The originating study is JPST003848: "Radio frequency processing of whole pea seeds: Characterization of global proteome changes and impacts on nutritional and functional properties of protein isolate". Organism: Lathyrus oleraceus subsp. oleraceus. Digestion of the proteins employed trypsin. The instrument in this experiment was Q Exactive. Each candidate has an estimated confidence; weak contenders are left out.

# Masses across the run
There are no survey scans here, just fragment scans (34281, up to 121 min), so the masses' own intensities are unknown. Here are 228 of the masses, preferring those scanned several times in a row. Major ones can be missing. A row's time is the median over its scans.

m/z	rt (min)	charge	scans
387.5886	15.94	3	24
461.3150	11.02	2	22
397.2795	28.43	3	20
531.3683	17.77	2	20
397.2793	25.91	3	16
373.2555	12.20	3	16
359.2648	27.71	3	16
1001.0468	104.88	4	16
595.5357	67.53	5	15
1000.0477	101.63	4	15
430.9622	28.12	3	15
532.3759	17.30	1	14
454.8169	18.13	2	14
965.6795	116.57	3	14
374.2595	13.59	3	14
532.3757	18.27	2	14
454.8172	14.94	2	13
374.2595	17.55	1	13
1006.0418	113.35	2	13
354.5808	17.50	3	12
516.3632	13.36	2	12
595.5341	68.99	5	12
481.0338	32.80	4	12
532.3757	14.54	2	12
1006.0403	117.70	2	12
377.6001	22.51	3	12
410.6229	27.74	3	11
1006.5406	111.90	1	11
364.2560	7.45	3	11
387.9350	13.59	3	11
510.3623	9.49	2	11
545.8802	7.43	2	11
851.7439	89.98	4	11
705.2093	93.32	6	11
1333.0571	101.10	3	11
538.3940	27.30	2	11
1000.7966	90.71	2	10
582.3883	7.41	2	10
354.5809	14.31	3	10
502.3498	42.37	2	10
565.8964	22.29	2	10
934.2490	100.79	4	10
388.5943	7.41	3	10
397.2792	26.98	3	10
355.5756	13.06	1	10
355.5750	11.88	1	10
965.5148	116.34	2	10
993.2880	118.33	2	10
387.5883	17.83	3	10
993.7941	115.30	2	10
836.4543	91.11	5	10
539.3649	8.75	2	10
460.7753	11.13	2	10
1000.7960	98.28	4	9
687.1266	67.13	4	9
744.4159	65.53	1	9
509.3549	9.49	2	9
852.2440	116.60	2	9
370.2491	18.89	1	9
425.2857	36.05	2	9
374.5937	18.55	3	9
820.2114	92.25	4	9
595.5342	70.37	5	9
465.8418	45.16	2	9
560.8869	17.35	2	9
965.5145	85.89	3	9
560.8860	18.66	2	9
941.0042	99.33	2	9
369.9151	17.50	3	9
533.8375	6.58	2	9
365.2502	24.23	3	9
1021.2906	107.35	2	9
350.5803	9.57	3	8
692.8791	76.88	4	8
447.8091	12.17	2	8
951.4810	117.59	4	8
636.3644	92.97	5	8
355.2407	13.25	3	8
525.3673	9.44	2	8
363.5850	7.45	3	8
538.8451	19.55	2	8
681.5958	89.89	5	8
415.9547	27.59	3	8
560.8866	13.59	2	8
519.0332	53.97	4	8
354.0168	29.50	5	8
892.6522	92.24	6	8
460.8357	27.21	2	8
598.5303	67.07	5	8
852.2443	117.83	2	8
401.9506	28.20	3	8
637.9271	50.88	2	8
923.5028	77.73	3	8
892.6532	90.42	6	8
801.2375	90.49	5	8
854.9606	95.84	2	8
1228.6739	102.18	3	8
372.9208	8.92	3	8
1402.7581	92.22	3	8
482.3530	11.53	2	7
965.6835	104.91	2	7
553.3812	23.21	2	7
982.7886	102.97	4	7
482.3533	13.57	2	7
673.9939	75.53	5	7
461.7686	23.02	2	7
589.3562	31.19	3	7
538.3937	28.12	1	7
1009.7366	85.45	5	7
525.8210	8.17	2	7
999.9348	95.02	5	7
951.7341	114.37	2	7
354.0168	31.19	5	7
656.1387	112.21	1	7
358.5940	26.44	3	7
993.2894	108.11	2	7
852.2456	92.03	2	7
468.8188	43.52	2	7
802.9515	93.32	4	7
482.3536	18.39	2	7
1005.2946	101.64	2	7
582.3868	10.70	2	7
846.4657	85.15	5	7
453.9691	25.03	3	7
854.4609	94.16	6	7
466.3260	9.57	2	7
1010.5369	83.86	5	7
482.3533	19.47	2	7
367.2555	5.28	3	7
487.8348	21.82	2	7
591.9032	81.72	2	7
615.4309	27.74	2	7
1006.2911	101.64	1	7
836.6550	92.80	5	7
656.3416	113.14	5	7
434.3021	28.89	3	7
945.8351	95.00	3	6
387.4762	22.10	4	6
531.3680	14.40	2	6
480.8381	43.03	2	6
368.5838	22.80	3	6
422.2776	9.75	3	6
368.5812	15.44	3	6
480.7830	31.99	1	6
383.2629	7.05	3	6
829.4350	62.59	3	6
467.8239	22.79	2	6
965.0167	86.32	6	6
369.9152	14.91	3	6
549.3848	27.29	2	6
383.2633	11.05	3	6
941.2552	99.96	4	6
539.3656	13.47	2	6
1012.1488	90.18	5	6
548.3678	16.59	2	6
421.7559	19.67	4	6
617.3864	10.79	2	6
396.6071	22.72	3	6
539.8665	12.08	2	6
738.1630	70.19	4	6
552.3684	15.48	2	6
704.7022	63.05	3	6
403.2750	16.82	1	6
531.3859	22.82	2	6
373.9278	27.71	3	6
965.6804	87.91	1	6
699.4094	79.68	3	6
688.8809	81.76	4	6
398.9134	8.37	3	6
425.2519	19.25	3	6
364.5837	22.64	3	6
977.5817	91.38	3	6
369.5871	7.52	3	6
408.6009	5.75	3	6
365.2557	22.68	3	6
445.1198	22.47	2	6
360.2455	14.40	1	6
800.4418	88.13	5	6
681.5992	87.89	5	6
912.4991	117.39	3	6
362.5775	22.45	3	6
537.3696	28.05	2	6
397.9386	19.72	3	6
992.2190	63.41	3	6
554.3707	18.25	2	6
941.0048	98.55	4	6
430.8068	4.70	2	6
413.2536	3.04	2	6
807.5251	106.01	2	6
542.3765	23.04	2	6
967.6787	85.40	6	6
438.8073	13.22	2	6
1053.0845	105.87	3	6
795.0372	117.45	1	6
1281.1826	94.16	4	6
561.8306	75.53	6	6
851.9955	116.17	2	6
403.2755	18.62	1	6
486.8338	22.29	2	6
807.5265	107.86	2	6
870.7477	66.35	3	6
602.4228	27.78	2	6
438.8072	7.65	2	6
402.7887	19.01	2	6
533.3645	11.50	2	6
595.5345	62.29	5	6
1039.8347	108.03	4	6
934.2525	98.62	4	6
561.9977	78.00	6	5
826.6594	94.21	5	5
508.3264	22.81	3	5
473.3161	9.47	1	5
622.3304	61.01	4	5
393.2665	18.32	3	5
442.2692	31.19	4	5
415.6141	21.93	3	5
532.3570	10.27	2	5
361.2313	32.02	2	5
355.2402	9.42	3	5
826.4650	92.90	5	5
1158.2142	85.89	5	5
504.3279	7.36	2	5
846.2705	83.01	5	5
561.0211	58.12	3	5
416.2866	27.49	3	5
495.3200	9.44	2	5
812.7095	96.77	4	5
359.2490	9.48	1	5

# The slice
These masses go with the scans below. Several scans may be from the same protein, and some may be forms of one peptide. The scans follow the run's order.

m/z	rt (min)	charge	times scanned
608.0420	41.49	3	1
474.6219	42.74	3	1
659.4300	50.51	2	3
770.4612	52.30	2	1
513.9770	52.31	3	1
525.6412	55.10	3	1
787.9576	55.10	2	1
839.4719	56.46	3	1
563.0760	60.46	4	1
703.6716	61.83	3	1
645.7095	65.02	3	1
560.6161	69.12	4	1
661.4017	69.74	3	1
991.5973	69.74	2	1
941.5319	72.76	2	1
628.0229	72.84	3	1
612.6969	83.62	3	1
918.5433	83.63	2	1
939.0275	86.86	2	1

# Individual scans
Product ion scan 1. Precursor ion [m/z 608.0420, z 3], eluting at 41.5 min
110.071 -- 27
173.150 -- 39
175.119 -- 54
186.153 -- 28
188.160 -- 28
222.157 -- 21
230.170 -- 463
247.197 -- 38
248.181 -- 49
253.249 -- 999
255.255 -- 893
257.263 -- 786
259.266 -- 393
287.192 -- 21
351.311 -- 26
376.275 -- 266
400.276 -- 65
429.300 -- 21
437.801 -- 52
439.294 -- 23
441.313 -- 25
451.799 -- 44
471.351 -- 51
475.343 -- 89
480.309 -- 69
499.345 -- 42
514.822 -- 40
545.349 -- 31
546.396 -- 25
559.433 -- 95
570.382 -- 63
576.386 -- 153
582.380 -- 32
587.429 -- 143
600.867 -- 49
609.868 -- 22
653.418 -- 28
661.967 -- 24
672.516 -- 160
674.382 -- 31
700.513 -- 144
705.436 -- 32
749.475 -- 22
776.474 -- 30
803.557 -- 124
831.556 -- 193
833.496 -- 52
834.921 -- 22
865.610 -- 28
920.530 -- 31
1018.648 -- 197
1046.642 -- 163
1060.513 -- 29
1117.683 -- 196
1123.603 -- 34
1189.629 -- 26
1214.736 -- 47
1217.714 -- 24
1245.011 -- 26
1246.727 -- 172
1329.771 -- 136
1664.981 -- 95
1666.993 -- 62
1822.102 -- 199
Interpretation: (tmt)-K(tmt)LMAGSAETVK(tmt), probability 0.99
Protein: Succinate-semialdehyde dehydrogenase (KIW84_010327, A0A9D4YJN2)
Marked peaks:
tag ion: 230.170
y1: 376.275
p: 1822.102
a6: 1018.648
b7: 1117.683
b3: 831.556
b8: 1246.727
b6: 1046.642
a2: 672.516
b2: 700.513
b1: 587.429
b9-H2O: 1329.771
a3: 803.557
a1: 559.433
y2: 475.343
b5++: 480.309
b4++: 451.799
b6-H2O++: 514.822
y4: 705.436
y7: 920.530
y5: 776.474

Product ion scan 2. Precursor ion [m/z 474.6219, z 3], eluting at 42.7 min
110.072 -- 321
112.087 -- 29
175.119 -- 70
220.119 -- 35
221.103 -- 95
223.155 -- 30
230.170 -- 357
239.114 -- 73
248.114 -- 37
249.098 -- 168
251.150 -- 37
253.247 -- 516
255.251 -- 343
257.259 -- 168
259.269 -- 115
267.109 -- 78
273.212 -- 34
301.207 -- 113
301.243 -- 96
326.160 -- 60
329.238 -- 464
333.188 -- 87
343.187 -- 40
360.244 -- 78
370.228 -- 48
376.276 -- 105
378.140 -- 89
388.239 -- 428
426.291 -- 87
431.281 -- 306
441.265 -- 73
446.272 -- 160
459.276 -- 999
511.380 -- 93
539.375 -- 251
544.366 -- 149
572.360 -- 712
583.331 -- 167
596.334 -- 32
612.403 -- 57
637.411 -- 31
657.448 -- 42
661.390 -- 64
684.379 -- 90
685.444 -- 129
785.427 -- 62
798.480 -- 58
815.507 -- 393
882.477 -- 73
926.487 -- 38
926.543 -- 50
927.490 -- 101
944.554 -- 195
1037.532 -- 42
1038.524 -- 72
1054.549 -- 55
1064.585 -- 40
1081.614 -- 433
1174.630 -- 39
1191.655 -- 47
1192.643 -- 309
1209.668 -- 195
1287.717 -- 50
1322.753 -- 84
Interpretation: (tmt)-VPIPTTHLSAR with an M+1 precursor, probability 0.99
Protein: Catalase (P25890)
Marked peaks:
b1: 329.238
tag ion: 230.170
H immonium: 110.072
b3: 539.375
y5: 583.331
y4: 446.272
a1: 301.243
a3: 511.380
y6: 684.379
b2: 426.291
y3: 333.188
y8: 882.477
y1: 175.119
y7: 785.427
R-NH3 immonium: 112.087

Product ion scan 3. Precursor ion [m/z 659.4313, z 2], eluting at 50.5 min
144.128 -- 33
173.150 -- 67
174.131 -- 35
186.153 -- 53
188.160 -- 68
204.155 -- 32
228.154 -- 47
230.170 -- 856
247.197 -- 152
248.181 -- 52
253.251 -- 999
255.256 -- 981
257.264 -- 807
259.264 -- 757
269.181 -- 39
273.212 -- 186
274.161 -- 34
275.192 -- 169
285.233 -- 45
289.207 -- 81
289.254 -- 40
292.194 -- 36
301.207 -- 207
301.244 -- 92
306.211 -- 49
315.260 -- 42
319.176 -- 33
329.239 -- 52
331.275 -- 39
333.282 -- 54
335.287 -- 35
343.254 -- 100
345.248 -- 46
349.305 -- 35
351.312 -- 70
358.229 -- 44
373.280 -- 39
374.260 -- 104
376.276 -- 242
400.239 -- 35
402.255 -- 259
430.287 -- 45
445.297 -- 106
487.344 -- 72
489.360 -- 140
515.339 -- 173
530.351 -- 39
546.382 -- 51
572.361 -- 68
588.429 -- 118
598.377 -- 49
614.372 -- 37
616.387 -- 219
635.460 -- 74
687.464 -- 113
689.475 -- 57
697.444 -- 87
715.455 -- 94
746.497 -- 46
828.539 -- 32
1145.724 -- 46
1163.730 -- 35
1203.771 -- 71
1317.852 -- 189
Interpretation: (tmt)-LIGTQSLK(tmt), probability 0.55
Protein: Phosphomannomutase (KIW84_033674, A0A9D4XX83), if the peptide is right
Marked peaks:
tag ion: 230.170
y1: 376.276
p: 1317.852
y2: 489.360
b1: 343.254
a1: 315.260

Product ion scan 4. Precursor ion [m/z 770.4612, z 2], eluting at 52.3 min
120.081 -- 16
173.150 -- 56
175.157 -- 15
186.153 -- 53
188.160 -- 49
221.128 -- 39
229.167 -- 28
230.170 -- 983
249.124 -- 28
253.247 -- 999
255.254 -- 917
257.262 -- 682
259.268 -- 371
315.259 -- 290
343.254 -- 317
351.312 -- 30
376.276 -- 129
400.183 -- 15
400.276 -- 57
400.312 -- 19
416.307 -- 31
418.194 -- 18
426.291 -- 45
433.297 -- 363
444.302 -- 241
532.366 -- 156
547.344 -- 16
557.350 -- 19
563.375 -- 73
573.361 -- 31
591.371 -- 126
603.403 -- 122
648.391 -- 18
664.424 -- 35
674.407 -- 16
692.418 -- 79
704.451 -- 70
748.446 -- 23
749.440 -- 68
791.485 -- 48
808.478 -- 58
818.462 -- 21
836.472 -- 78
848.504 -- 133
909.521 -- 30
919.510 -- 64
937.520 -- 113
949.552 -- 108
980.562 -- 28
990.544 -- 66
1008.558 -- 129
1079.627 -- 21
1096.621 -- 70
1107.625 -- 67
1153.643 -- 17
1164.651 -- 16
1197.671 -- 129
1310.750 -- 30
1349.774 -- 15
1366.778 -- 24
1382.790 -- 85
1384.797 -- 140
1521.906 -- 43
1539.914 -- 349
Interpretation: (tmt)-ITFTGSTAVGK(tmt), probability 0.99
Protein: Succinate-semialdehyde dehydrogenase (KIW84_010327, A0A9D4YJN2)
Marked peaks:
tag ion: 230.170
y2: 433.297
p: 1539.914
b1: 343.254
a1: 315.259
b2: 444.302
y3: 532.366
y7: 848.504
b8: 1008.558
y1: 376.276
y10: 1197.671
b3: 591.371
y4: 603.403
b7: 937.520
y8: 949.552
b4: 692.418
b6: 836.472
a3: 563.375
y9: 1096.621
y5: 704.451
b5: 749.440
b9: 1107.625
b8-H2O: 990.544
b7-H2O: 919.510
a6: 808.478
y6: 791.485
b2-H2O: 426.291
a4: 664.424
b3-H2O: 573.361
a2: 416.307
a7: 909.521
a8: 980.562
b6-H2O: 818.462
a9: 1079.627
F immonium: 120.081
b10: 1164.651
b4-H2O: 674.407

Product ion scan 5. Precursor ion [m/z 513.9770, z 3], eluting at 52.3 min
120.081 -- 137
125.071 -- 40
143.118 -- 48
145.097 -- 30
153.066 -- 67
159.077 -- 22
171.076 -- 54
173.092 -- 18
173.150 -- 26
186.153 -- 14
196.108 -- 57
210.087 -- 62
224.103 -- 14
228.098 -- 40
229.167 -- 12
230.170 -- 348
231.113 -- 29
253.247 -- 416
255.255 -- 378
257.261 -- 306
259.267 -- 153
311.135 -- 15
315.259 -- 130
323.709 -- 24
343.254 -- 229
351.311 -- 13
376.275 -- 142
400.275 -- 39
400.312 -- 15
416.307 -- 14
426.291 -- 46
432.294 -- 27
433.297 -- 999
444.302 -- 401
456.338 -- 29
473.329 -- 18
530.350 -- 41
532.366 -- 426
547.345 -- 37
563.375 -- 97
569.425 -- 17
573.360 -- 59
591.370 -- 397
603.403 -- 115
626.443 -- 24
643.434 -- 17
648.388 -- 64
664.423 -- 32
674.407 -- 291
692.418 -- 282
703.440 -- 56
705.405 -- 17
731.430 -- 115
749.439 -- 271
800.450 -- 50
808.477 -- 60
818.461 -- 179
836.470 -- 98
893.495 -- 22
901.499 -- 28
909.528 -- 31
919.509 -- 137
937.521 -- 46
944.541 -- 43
The same neutral mass as scan 4, at another charge and at about the same time. Recurring here: that scan's b4, b5, b6, b7, y1, y2, y3 and y4.
Interpretation: (tmt)-ITFTGSTAVGK(tmt), probability 0.99
Protein: Succinate-semialdehyde dehydrogenase (KIW84_010327, A0A9D4YJN2)
Marked peaks:
y2: 433.297
y3: 532.366
b2: 444.302
b3: 591.370
tag ion: 230.170
b4-H2O: 674.407
b4: 692.418
b5: 749.439
b1: 343.254
b6-H2O: 818.461
y1: 376.275
F immonium: 120.081
b7-H2O: 919.509
a1: 315.259
b5-H2O: 731.430
y4: 603.403
b6: 836.470
a3: 563.375
a6: 808.477
b3-H2O: 573.360
b2-H2O: 426.291
b7: 937.521
a4: 664.423
a7: 909.528
int(TA-CO): 145.097
int(TG): 159.077
int(TA): 173.092
a2: 416.307

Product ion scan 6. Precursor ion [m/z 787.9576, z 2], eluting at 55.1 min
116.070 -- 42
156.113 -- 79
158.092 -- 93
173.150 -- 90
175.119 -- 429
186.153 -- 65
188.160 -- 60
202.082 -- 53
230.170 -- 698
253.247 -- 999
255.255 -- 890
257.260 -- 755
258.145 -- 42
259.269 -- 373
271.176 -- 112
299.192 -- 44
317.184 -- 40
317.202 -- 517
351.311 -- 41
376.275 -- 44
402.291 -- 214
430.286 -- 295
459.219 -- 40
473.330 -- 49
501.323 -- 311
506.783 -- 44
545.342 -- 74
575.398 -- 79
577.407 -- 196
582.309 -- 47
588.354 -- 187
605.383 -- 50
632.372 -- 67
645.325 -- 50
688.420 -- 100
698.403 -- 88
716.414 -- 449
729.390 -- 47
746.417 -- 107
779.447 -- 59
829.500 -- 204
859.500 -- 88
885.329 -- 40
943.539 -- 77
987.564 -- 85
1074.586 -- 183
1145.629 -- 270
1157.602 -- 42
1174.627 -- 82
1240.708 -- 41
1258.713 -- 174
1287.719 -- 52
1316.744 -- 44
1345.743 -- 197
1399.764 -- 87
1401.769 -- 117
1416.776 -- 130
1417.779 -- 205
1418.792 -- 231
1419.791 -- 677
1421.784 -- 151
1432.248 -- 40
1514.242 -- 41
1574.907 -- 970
Interpretation: (tmt)-SIASQLNSSGLLR, probability 0.99
Protein: Succinate-semialdehyde dehydrogenase (KIW84_010327, A0A9D4YJN2)
Marked peaks:
p: 1574.907
tag ion: 230.170
b1: 317.202
b5: 716.414
y1: 175.119
b3: 501.323
b2: 430.286
y11: 1145.629
a2: 402.291
b6: 829.500
b4: 588.354
y10: 1074.586
y12: 1258.713
y2-NH3: 271.176
y7: 746.417
a5: 688.420
y1-NH3: 158.092
y8: 859.500
b5-H2O: 698.403
y9: 987.564
b10: 1174.627
b7: 943.539
y5: 545.342
y6: 632.372
p-NH3++: 779.447
b11: 1287.719
a3: 473.330
y7-NH3: 729.390
b10-NH3: 1157.602
int(SGL): 258.145
y12-H2O: 1240.708

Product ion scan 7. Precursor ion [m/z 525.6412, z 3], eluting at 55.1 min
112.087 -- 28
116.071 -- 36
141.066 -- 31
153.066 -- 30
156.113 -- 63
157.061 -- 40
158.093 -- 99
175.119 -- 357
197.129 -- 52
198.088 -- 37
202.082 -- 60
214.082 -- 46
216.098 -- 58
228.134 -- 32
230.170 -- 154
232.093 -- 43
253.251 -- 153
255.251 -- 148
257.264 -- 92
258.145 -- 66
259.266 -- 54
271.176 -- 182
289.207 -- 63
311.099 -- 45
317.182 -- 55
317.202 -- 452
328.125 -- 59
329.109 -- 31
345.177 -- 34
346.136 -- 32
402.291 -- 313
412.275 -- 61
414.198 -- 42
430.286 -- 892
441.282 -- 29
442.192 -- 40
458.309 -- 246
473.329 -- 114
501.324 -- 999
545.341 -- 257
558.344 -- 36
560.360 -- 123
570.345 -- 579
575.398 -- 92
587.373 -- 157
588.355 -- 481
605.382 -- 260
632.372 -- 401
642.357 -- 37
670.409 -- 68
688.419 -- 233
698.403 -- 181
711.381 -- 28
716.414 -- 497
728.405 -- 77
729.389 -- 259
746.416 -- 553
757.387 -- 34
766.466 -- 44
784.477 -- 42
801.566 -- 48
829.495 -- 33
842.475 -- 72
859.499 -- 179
The same neutral mass as scan 6, in a different charge state and at about the same time. Shared peaks include that scan's b4, b5, b6, y1, y5, y6, y7 and y8.
Interpretation: (tmt)-SIASQLNSSGLLR, probability 0.99
Protein: Succinate-semialdehyde dehydrogenase (KIW84_010327, A0A9D4YJN2)
Marked peaks:
b3: 501.324
b2: 430.286
b4-H2O: 570.345
y7: 746.416
b5: 716.414
b4: 588.355
b1: 317.202
y6: 632.372
y1: 175.119
a2: 402.291
y7-NH3: 729.389
y5: 545.341
y4: 458.309
a5: 688.419
y2-NH3: 271.176
b5-H2O: 698.403
y8: 859.499
tag ion: 230.170
a4: 560.360
a3: 473.329
y1-NH3: 158.093
y7-H2O: 728.405
y8-NH3: 842.475
int(SGL): 258.145
a1: 289.207
b2-H2O: 412.275
int(NS): 202.082
int(SQ): 216.098
int(SSG-H2O): 214.082
int(SSG): 232.093
int(SQ-H2O): 198.088
int(SSGL): 345.177
b6: 829.495
int(LN): 228.134
int(NSSG): 346.136
y4-NH3: 441.282
R-NH3 immonium: 112.087

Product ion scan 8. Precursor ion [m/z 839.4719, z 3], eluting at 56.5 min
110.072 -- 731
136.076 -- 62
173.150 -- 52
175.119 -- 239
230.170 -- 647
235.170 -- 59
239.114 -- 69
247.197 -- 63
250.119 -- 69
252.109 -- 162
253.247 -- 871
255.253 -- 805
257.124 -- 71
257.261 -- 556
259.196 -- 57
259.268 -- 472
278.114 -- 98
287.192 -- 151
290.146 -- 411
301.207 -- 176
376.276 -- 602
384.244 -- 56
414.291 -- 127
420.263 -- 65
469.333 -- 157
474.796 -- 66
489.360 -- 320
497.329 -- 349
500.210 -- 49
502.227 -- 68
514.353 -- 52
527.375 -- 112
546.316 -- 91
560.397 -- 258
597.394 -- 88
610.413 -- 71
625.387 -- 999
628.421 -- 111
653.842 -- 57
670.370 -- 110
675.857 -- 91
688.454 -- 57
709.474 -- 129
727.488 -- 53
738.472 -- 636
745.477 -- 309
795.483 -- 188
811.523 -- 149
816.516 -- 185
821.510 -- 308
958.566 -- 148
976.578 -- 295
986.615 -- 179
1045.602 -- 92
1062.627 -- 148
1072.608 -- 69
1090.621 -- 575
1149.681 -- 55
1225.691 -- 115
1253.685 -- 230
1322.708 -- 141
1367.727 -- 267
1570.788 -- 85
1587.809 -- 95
Interpretation: (tmt)-GPIQLTHNYNYGLAGQAIK(tmt), probability 0.99
Protein: Endochitinase (P36907)
Marked peaks:
b4: 625.387
H immonium: 110.072
tag ion: 230.170
b5: 738.472
y1: 376.276
b8: 1090.621
b3: 497.329
y2: 489.360
y5: 745.477
b6-H2O: 821.510
b7: 976.578
b10: 1367.727
y3: 560.397
b9: 1253.685
y6: 816.516
y8: 986.615
int(HN): 252.109
a3: 469.333
b1: 287.192
b7-H2O: 958.566
a8: 1062.627
a9: 1225.691
int(NY): 278.114
b12: 1587.809
b10-NH3++: 675.857
a4: 597.394
b12-NH3: 1570.788
int(AGQ): 257.124
int(NY-CO): 250.119
int(TH): 239.114
b8-H2O: 1072.608
Y immonium: 136.076
a1: 259.196
y4: 688.454
b2: 384.244
y9: 1149.681

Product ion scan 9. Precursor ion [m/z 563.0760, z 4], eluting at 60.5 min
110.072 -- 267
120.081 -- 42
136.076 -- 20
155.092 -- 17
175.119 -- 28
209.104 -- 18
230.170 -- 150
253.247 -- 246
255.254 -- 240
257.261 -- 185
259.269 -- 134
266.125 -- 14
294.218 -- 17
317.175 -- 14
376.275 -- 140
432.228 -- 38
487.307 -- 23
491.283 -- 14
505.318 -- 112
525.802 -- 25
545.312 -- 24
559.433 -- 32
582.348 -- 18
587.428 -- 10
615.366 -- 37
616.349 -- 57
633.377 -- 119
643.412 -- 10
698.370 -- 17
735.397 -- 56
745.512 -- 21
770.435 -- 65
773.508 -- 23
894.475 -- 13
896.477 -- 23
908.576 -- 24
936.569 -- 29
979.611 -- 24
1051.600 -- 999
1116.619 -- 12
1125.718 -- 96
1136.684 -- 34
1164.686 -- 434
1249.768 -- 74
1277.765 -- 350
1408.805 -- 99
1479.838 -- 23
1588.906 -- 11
Interpretation: (tmt)-K(tmt)WYDLLMAHQEK(tmt), probability 0.99
Protein: Succinate-semialdehyde dehydrogenase (KIW84_010327, A0A9D4YJN2)
Marked peaks:
b4: 1051.600
b5: 1164.686
b6: 1277.765
H immonium: 110.072
tag ion: 230.170
y1: 376.275
y3: 633.377
y2: 505.318
b7: 1408.805
a6: 1249.768
y4: 770.435
y3-NH3: 616.349
y3-H2O: 615.366
a5: 1136.684
a1: 559.433
b3: 936.569
a3: 908.576
y2-H2O: 487.307
b2: 773.508
b8: 1479.838
a2: 745.512
Y immonium: 136.076
int(AH): 209.104
b1++: 294.218
int(HQ): 266.125
b1: 587.428

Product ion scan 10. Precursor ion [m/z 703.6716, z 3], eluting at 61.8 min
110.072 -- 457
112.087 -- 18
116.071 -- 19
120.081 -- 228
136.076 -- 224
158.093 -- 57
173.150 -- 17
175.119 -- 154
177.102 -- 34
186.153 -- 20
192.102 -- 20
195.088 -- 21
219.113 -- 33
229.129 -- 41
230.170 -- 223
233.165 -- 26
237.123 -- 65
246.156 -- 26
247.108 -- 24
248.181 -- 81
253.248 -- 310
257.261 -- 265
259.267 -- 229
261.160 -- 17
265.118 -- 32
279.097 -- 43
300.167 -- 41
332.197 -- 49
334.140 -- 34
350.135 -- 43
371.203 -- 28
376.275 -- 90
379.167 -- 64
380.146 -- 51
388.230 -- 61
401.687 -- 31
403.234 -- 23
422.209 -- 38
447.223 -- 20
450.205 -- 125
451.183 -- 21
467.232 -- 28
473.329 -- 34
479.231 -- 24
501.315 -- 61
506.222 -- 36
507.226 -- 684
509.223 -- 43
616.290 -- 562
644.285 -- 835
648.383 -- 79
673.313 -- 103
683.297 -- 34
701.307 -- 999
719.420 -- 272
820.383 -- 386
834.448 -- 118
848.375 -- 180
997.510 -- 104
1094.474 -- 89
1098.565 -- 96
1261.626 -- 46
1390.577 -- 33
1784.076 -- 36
Interpretation: [+229.1629]-C[+45.9877]AGHGFYTYDAFIAAAR, probability 0.90
Protein: Endochitinase (P36907)
Marked peaks:
b5: 701.307
b4: 644.285
b3: 507.226
a4: 616.290
H immonium: 110.072
a6: 820.383
y7: 719.420
F immonium: 120.081
Y immonium: 136.076
tag ion: 230.170
b6: 848.375
y1: 175.119
b2: 450.205
y8: 834.448
y9: 997.510
a5: 673.313
y10: 1098.565
b8-H2O: 1094.474
y6: 648.383
int(YT-CO): 237.123
b1: 379.167
y5: 501.315
y4: 388.230
y1-NH3: 158.093
int(TYD): 380.146
int(AFI): 332.197
y11: 1261.626
int(YDA): 350.135
int(YD): 279.097
y3-NH3: 300.167
y2-NH3: 229.129
a2: 422.209
b7++: 506.222
int(DAF): 334.140
b5-H2O: 683.297
b10: 1390.577
int(AF): 219.113
int(YT): 265.118
y4-NH3: 371.203
int(FI-CO): 233.165
y2: 246.156
a3: 479.231
int(YT-H2O): 247.108
int(AFIA): 403.234
int(TYDA): 451.183
int(GH): 195.088
int(DAFI): 447.223
R-NH3 immonium: 112.087
int(FI): 261.160

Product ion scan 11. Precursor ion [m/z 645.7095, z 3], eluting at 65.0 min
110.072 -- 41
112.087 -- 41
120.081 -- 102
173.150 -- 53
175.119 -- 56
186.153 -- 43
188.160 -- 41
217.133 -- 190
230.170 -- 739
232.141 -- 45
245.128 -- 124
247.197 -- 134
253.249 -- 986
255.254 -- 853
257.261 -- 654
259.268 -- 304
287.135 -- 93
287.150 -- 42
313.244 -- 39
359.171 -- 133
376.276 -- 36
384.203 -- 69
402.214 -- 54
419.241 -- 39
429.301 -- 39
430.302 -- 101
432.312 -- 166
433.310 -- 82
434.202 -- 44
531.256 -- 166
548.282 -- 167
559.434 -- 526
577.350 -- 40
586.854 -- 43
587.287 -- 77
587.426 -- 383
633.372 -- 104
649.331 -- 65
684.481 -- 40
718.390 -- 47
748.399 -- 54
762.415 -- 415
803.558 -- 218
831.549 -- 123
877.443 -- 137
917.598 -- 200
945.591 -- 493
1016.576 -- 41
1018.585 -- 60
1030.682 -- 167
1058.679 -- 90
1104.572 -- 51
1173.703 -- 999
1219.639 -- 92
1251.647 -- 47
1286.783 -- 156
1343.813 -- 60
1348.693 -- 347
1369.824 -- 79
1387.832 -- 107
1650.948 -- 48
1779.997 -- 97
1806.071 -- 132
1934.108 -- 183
Interpretation: (tmt)-K(tmt)PFNIDLTPFRE, probability 0.99
Protein: 2-dehydro-3-deoxyphosphooctonate aldolase (KDSA, O50044)
Marked peaks:
b6: 1173.703
tag ion: 230.170
a1: 559.434
b4: 945.591
y6: 762.415
b1: 587.426
y11: 1348.693
a3: 803.558
a4: 917.598
int(PF-CO): 217.133
a5: 1030.682
y4: 548.282
y4-NH3: 531.256
b7: 1286.783
y7: 877.443
int(PFN): 359.171
int(PF): 245.128
b3: 831.549
b8: 1387.832
F immonium: 120.081
y2-NH3: 287.135
b5: 1058.679
b8-H2O: 1369.824
int(PFNID): 587.287
y5: 649.331
y9: 1104.572
y10: 1251.647
y3-NH3: 434.202
R-NH3 immonium: 112.087
b2: 684.481

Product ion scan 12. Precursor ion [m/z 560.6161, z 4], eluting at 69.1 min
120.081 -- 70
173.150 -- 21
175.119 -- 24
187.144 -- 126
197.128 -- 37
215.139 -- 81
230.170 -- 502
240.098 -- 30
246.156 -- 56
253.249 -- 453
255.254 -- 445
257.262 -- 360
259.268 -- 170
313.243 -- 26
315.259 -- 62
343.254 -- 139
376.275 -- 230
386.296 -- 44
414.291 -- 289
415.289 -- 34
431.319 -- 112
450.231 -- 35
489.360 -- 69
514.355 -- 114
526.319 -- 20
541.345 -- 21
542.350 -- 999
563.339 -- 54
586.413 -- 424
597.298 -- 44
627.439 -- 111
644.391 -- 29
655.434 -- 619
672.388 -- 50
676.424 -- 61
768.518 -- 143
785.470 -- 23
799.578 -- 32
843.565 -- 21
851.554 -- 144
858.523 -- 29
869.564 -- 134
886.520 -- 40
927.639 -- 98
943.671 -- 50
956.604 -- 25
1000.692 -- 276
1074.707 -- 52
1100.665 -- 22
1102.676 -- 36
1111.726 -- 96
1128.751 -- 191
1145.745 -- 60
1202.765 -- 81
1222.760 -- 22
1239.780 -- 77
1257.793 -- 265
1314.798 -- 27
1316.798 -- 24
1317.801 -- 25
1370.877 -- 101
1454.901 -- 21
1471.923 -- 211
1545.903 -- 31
Interpretation: (tmt)-LAQLITLEQGK(tmt)PLK(tmt), probability 0.99
Protein: Succinate-semialdehyde dehydrogenase (KIW84_010327, A0A9D4YJN2)
Marked peaks:
b3: 542.350
b4: 655.434
tag ion: 230.170
y3: 586.413
b2: 414.291
y5: 1000.692
y7: 1257.793
y1: 376.275
y9: 1471.923
y6: 1128.751
b6-H2O: 851.554
b5: 768.518
b1: 343.254
b6: 869.564
int(IT-CO): 187.144
a3: 514.355
a4: 627.439
y8: 1370.877
y6-NH3: 1111.726
int(IT): 215.139
y7-H2O: 1239.780
y2: 489.360
a1: 315.259
int(EQGK(tmt)): 672.388
y4: 943.671
a2: 386.296
int(IT-H2O): 197.128
int(GK(tmt)): 415.289
y9-NH3: 1454.901

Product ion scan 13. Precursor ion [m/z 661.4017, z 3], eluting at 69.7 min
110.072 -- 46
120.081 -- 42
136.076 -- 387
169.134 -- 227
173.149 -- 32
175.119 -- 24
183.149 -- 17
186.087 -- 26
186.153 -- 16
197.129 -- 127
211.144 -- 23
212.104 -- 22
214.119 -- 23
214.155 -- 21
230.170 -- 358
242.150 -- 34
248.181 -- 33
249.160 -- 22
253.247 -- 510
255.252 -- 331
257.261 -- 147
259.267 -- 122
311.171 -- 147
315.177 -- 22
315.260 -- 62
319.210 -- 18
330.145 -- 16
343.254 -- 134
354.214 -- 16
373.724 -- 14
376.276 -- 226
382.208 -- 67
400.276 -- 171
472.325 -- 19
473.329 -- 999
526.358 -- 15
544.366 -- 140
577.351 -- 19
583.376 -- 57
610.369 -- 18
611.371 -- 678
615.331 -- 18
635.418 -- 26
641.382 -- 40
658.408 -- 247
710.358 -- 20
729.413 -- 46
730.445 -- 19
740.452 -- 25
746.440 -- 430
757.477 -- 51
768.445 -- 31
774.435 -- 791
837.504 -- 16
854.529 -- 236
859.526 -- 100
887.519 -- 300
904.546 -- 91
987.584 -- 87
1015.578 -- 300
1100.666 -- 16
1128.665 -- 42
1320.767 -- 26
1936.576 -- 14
Interpretation: (tmt)-LGPNYLQLPVNAPK(tmt), probability 0.99
Protein: Catalase (P25890)
Marked peaks:
y2: 473.329
b5: 774.435
b4: 611.371
a5: 746.440
Y immonium: 136.076
tag ion: 230.170
b6: 887.519
b7: 1015.578
y4: 658.408
y6: 854.529
int(PV-CO): 169.134
y1: 376.276
b2: 400.276
int(PVN): 311.171
y3: 544.366
b1: 343.254
int(PV): 197.129
a6: 859.526
a7: 987.584
int(PVNA): 382.208
a1: 315.260
a4: 583.376
y5: 757.477
b8: 1128.665
y4-NH3: 641.382
int(LQ): 242.150
int(NA): 186.087
y5-NH3: 740.452
int(VN): 214.119
int(LP): 211.144
int(PN): 212.104
int(LQ-CO): 214.155
int(LP-CO): 183.149
a8: 1100.666
y6-NH3: 837.504
y3-H2O: 526.358

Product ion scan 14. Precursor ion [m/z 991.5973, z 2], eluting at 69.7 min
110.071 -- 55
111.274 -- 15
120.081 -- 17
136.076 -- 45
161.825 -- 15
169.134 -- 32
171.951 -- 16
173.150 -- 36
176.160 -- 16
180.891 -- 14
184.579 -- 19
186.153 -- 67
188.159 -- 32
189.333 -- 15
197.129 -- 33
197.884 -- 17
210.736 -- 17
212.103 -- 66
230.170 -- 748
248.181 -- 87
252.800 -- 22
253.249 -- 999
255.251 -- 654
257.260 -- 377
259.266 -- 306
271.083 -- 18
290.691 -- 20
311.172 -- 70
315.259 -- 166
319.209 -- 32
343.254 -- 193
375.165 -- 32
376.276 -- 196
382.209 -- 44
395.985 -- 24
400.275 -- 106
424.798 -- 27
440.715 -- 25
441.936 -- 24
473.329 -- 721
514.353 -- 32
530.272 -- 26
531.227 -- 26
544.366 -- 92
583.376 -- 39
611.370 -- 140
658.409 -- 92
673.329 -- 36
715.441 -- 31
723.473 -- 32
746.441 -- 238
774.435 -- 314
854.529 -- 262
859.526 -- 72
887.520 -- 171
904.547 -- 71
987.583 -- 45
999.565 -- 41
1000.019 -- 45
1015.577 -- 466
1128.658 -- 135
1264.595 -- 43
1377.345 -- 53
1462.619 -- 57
The same neutral mass as scan 13, in a different charge state and at about the same time. The peaks in common include that scan's b6, b7, b8, y1, y2, y3, y4 and y6.
Interpretation: (tmt)-LGPNYLQLPVNAPK(tmt), probability 0.99
Protein: Catalase (P25890)
Marked peaks:
tag ion: 230.170
y2: 473.329
b7: 1015.577
b5: 774.435
y6: 854.529
a5: 746.441
y1: 376.276
b1: 343.254
b6: 887.520
a1: 315.259
b4: 611.370
b8: 1128.658
b2: 400.275
y3: 544.366
y4: 658.409
a6: 859.526
int(PVN): 311.172
Y immonium: 136.076
a7: 987.583
int(PVNA): 382.209
a4: 583.376
int(PNY): 375.165

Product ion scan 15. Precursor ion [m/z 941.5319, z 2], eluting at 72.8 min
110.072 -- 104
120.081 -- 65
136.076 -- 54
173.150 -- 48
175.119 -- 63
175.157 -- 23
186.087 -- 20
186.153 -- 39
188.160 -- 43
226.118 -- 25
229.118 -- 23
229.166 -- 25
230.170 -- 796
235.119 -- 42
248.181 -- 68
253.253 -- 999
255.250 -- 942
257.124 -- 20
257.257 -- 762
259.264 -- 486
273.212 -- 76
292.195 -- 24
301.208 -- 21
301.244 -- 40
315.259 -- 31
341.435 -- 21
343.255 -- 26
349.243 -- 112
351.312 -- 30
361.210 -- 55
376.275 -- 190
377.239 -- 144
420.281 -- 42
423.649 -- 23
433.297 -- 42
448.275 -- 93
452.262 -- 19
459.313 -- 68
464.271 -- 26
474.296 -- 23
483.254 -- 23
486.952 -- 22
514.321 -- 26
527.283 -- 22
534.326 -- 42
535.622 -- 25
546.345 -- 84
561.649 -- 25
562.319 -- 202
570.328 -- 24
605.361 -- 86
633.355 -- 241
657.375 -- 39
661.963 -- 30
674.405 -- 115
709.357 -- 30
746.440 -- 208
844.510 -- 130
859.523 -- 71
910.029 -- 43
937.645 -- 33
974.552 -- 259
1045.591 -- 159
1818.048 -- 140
Interpretation: (tmt)-FANALLDAVQSM(ox)K(tmt), probability 0.99
Protein: Succinate-semialdehyde dehydrogenase (KIW84_010327, A0A9D4YJN2)
Marked peaks:
tag ion: 230.170
b7: 974.552
b4: 633.355
b5: 746.440
b3: 562.319
y1: 376.275
b8: 1045.591
b1: 377.239
y6-CH4SO: 844.510
y4-CH4SO: 674.405
a1: 349.243
b2: 448.275
a4: 605.361
y3-CH4SO: 546.345
b6: 859.523
y2-CH4SO: 459.313
F immonium: 120.081
a3: 534.326
a2: 420.281
int(ANA): 257.124

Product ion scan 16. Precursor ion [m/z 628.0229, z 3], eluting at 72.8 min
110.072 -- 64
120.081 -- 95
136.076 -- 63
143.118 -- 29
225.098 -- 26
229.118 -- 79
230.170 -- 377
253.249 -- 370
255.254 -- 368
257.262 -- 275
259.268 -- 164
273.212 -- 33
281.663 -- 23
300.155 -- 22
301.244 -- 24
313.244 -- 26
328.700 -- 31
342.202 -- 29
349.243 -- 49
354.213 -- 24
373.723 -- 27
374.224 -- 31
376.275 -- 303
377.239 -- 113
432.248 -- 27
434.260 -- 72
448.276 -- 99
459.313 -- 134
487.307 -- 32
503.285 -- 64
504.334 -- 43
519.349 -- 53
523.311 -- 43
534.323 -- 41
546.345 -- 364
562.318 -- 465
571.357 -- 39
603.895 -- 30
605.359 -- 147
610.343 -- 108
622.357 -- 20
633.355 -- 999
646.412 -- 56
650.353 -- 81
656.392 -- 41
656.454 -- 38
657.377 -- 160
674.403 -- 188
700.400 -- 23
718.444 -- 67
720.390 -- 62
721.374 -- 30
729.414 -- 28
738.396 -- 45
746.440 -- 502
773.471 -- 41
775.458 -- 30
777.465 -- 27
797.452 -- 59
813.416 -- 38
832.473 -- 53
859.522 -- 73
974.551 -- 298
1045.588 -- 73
The same neutral mass as scan 15, at another charge and at about the same time. The peaks in common include that scan's b2, b3, b4, b5, b6, b7, b8 and y1.
Interpretation: (tmt)-FANALLDAVQSM(ox)K(tmt), probability 0.99
Protein: Succinate-semialdehyde dehydrogenase (KIW84_010327, A0A9D4YJN2)
Marked peaks:
b4: 633.355
b5: 746.440
b3: 562.318
tag ion: 230.170
y3-CH4SO: 546.345
y1: 376.275
b7: 974.551
y4-CH4SO: 674.403
a4: 605.359
y2-CH4SO: 459.313
b1: 377.239
y3: 610.343
b2: 448.276
F immonium: 120.081
int(LD): 229.118
b8: 1045.588
b6: 859.522
a5: 718.444
y4-H2O: 720.390
a1: 349.243
y4: 738.396
y2: 523.311
a3: 534.323
y5-CH4SO: 773.471
y4-NH3: 721.374
int(LLD): 342.202
b5-NH3: 729.414
int(LDA): 300.155

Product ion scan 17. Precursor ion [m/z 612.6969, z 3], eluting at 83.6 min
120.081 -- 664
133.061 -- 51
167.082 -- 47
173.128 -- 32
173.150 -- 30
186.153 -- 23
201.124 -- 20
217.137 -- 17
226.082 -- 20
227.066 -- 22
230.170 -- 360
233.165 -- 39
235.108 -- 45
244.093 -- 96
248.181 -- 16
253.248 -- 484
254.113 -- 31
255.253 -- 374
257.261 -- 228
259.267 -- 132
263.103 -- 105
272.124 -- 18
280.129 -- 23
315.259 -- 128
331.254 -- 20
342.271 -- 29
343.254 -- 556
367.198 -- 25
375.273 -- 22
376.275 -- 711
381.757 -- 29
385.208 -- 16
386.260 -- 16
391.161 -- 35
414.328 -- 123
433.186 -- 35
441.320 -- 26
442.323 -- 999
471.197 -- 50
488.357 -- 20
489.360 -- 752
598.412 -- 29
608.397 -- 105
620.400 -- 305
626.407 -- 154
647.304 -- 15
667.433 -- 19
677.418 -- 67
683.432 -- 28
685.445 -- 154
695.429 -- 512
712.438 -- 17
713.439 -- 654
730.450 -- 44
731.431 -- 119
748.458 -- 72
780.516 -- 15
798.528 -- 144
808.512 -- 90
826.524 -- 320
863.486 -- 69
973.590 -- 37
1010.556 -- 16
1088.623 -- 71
Interpretation: (tmt)-LVPSSLFDQMLK(tmt), probability 0.99
Protein: Endochitinase (P36907)
Marked peaks:
b2: 442.323
y2: 489.360
y1: 376.275
F immonium: 120.081
b5: 713.439
b1: 343.254
b5-H2O: 695.429
tag ion: 230.170
b6: 826.524
y3: 620.400
a5: 685.445
b4: 626.407
a6: 798.528
a1: 315.259
a2: 414.328
y4-NH3: 731.431
int(FD): 263.103
b4-H2O: 608.397
int(DQ): 244.093
b6-H2O: 808.512
y4: 748.458
b8: 1088.623
y5: 863.486
int(FD-CO): 235.108
y4-H2O: 730.450
b7: 973.590
int(FDQ): 391.161
int(SL-CO): 173.128
int(PSS-H2O): 254.113
a4: 598.412
int(SL): 201.124
int(PSS): 272.124
y6: 1010.556
int(PSSL): 385.208
int(PSSLFD): 647.304

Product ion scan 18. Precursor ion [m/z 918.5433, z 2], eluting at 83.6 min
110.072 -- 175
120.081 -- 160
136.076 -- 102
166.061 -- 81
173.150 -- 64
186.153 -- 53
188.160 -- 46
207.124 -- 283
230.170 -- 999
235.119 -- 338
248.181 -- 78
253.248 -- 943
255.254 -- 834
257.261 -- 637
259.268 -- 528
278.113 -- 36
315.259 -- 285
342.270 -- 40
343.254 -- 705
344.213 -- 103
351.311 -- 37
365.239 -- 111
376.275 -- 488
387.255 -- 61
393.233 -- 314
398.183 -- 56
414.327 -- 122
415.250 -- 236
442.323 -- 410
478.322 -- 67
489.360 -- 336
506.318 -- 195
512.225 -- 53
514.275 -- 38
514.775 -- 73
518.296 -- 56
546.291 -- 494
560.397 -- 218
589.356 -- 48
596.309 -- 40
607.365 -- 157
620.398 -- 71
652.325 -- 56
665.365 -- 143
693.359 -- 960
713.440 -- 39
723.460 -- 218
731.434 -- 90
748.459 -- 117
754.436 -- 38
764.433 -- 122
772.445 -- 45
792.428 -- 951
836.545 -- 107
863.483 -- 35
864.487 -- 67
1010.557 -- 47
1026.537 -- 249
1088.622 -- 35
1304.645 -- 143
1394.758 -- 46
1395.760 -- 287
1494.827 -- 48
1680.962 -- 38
Same neutral mass as scan 17, in a different charge state and at about the same time. The peaks in common include that scan's b5, b8, y1, y2, y3, y4, y5 and y6.
Interpretation: (tmt)-LVPSSLFDQMLK(tmt), probability 0.99
Protein: Endochitinase (P36907)
Marked peaks:
tag ion: 230.170
b1: 343.254
y1: 376.275
b2: 442.323
y2: 489.360
a1: 315.259
F immonium: 120.081
a2: 414.327
y4: 748.459
y4-NH3: 731.434
y3: 620.398
y6: 1010.557
y10: 1394.758
b5: 713.440
b8: 1088.622
y5: 863.483

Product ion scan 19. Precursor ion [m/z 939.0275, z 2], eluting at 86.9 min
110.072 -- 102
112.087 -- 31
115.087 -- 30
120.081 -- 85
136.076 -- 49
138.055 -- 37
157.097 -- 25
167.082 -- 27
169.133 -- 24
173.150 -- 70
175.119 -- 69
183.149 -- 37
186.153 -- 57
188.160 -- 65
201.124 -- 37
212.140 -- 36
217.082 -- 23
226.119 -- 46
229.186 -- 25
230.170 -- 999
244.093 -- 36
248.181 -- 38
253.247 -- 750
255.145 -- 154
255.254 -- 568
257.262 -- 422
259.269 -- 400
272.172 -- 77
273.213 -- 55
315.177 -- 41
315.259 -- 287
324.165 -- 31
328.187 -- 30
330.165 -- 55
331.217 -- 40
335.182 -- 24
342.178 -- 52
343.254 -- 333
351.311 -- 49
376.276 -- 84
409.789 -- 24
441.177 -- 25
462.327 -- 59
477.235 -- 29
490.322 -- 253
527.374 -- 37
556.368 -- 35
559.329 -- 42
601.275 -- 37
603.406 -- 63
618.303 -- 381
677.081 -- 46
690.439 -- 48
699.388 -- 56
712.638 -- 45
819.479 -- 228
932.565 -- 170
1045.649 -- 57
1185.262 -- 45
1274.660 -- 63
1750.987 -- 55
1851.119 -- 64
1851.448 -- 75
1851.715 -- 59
Interpretation: (tmt)-IFISELLVDQMSPR, probability 0.99
Protein: 2-oxoadipate dioxygenase/decarboxylase (KIW84_023641, A0A9D5B8A4)
Marked peaks:
tag ion: 230.170
y5: 618.303
b1: 343.254
a1: 315.259
b2: 490.322
b5: 819.479
b6: 932.565
y2-NH3: 255.145
F immonium: 120.081
y2: 272.172
y1: 175.119
b3: 603.406
a2: 462.327
b7: 1045.649
int(ISE): 330.165
y3-NH3: 342.178
b4: 690.439
y5-NH3: 601.275
R-NH3 immonium: 112.087
int(LVD): 328.187
int(FISE): 477.235

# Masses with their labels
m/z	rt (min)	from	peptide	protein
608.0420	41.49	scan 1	(tmt)-K(tmt)LMAGSAETVK(tmt)	Succinate-semialdehyde dehydrogenase (A0A9D4YJN2)
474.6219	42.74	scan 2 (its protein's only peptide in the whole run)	(tmt)-VPIPTTHLSAR with an M+1 precursor	Catalase (P25890) (rests on one peptide)
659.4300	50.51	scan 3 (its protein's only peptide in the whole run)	(tmt)-LIGTQSLK(tmt) (uncertain)	Phosphomannomutase (A0A9D4XX83), if the peptide is right (rests on one peptide)
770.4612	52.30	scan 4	(tmt)-ITFTGSTAVGK(tmt)	Succinate-semialdehyde dehydrogenase (A0A9D4YJN2)
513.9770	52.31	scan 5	(tmt)-ITFTGSTAVGK(tmt)	Succinate-semialdehyde dehydrogenase (A0A9D4YJN2)
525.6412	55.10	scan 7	(tmt)-SIASQLNSSGLLR	Succinate-semialdehyde dehydrogenase (A0A9D4YJN2)
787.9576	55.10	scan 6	(tmt)-SIASQLNSSGLLR	Succinate-semialdehyde dehydrogenase (A0A9D4YJN2)
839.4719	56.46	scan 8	(tmt)-GPIQLTHNYNYGLAGQAIK(tmt)	Endochitinase (P36907)
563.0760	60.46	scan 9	(tmt)-K(tmt)WYDLLMAHQEK(tmt)	Succinate-semialdehyde dehydrogenase (A0A9D4YJN2)
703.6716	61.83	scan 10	[+229.1629]-C[+45.9877]AGHGFYTYDAFIAAAR	Endochitinase (P36907)
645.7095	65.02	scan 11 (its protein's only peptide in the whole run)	(tmt)-K(tmt)PFNIDLTPFRE	KDSA (rests on one peptide)
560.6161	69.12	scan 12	(tmt)-LAQLITLEQGK(tmt)PLK(tmt)	Succinate-semialdehyde dehydrogenase (A0A9D4YJN2)
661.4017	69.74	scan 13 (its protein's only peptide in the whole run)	(tmt)-LGPNYLQLPVNAPK(tmt)	Catalase (P25890) (rests on one peptide)
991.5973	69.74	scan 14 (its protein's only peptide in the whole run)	(tmt)-LGPNYLQLPVNAPK(tmt)	Catalase (P25890) (rests on one peptide)
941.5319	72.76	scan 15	(tmt)-FANALLDAVQSM(ox)K(tmt)	Succinate-semialdehyde dehydrogenase (A0A9D4YJN2)
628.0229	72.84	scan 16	(tmt)-FANALLDAVQSM(ox)K(tmt)	Succinate-semialdehyde dehydrogenase (A0A9D4YJN2)
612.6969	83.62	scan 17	(tmt)-LVPSSLFDQMLK(tmt)	Endochitinase (P36907)
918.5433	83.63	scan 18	(tmt)-LVPSSLFDQMLK(tmt)	Endochitinase (P36907)
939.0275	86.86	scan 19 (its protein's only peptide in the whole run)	(tmt)-IFISELLVDQMSPR	2-oxoadipate dioxygenase/decarboxylase (A0A9D5B8A4) (rests on one peptide)

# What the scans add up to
- Scans 1, 4, 5, 6, 7, 9, 12, 15 and 16: 6 peptides of Succinate-semialdehyde dehydrogenase (KIW84_010327, A0A9D4YJN2). These scans cover residues 87-99, 167-192, 318-339 and 394-406 of its 575 residues.
- Scans 2, 13 and 14: 2 peptides of Catalase (P25890). These scans cover residues 356-369 and 406-416 of its 494 residues.
- Scans 8, 10, 17 and 18: 3 peptides of Endochitinase (P36907). These scans cover residues 83-94, 101-117 and 192-210 of its 320 residues.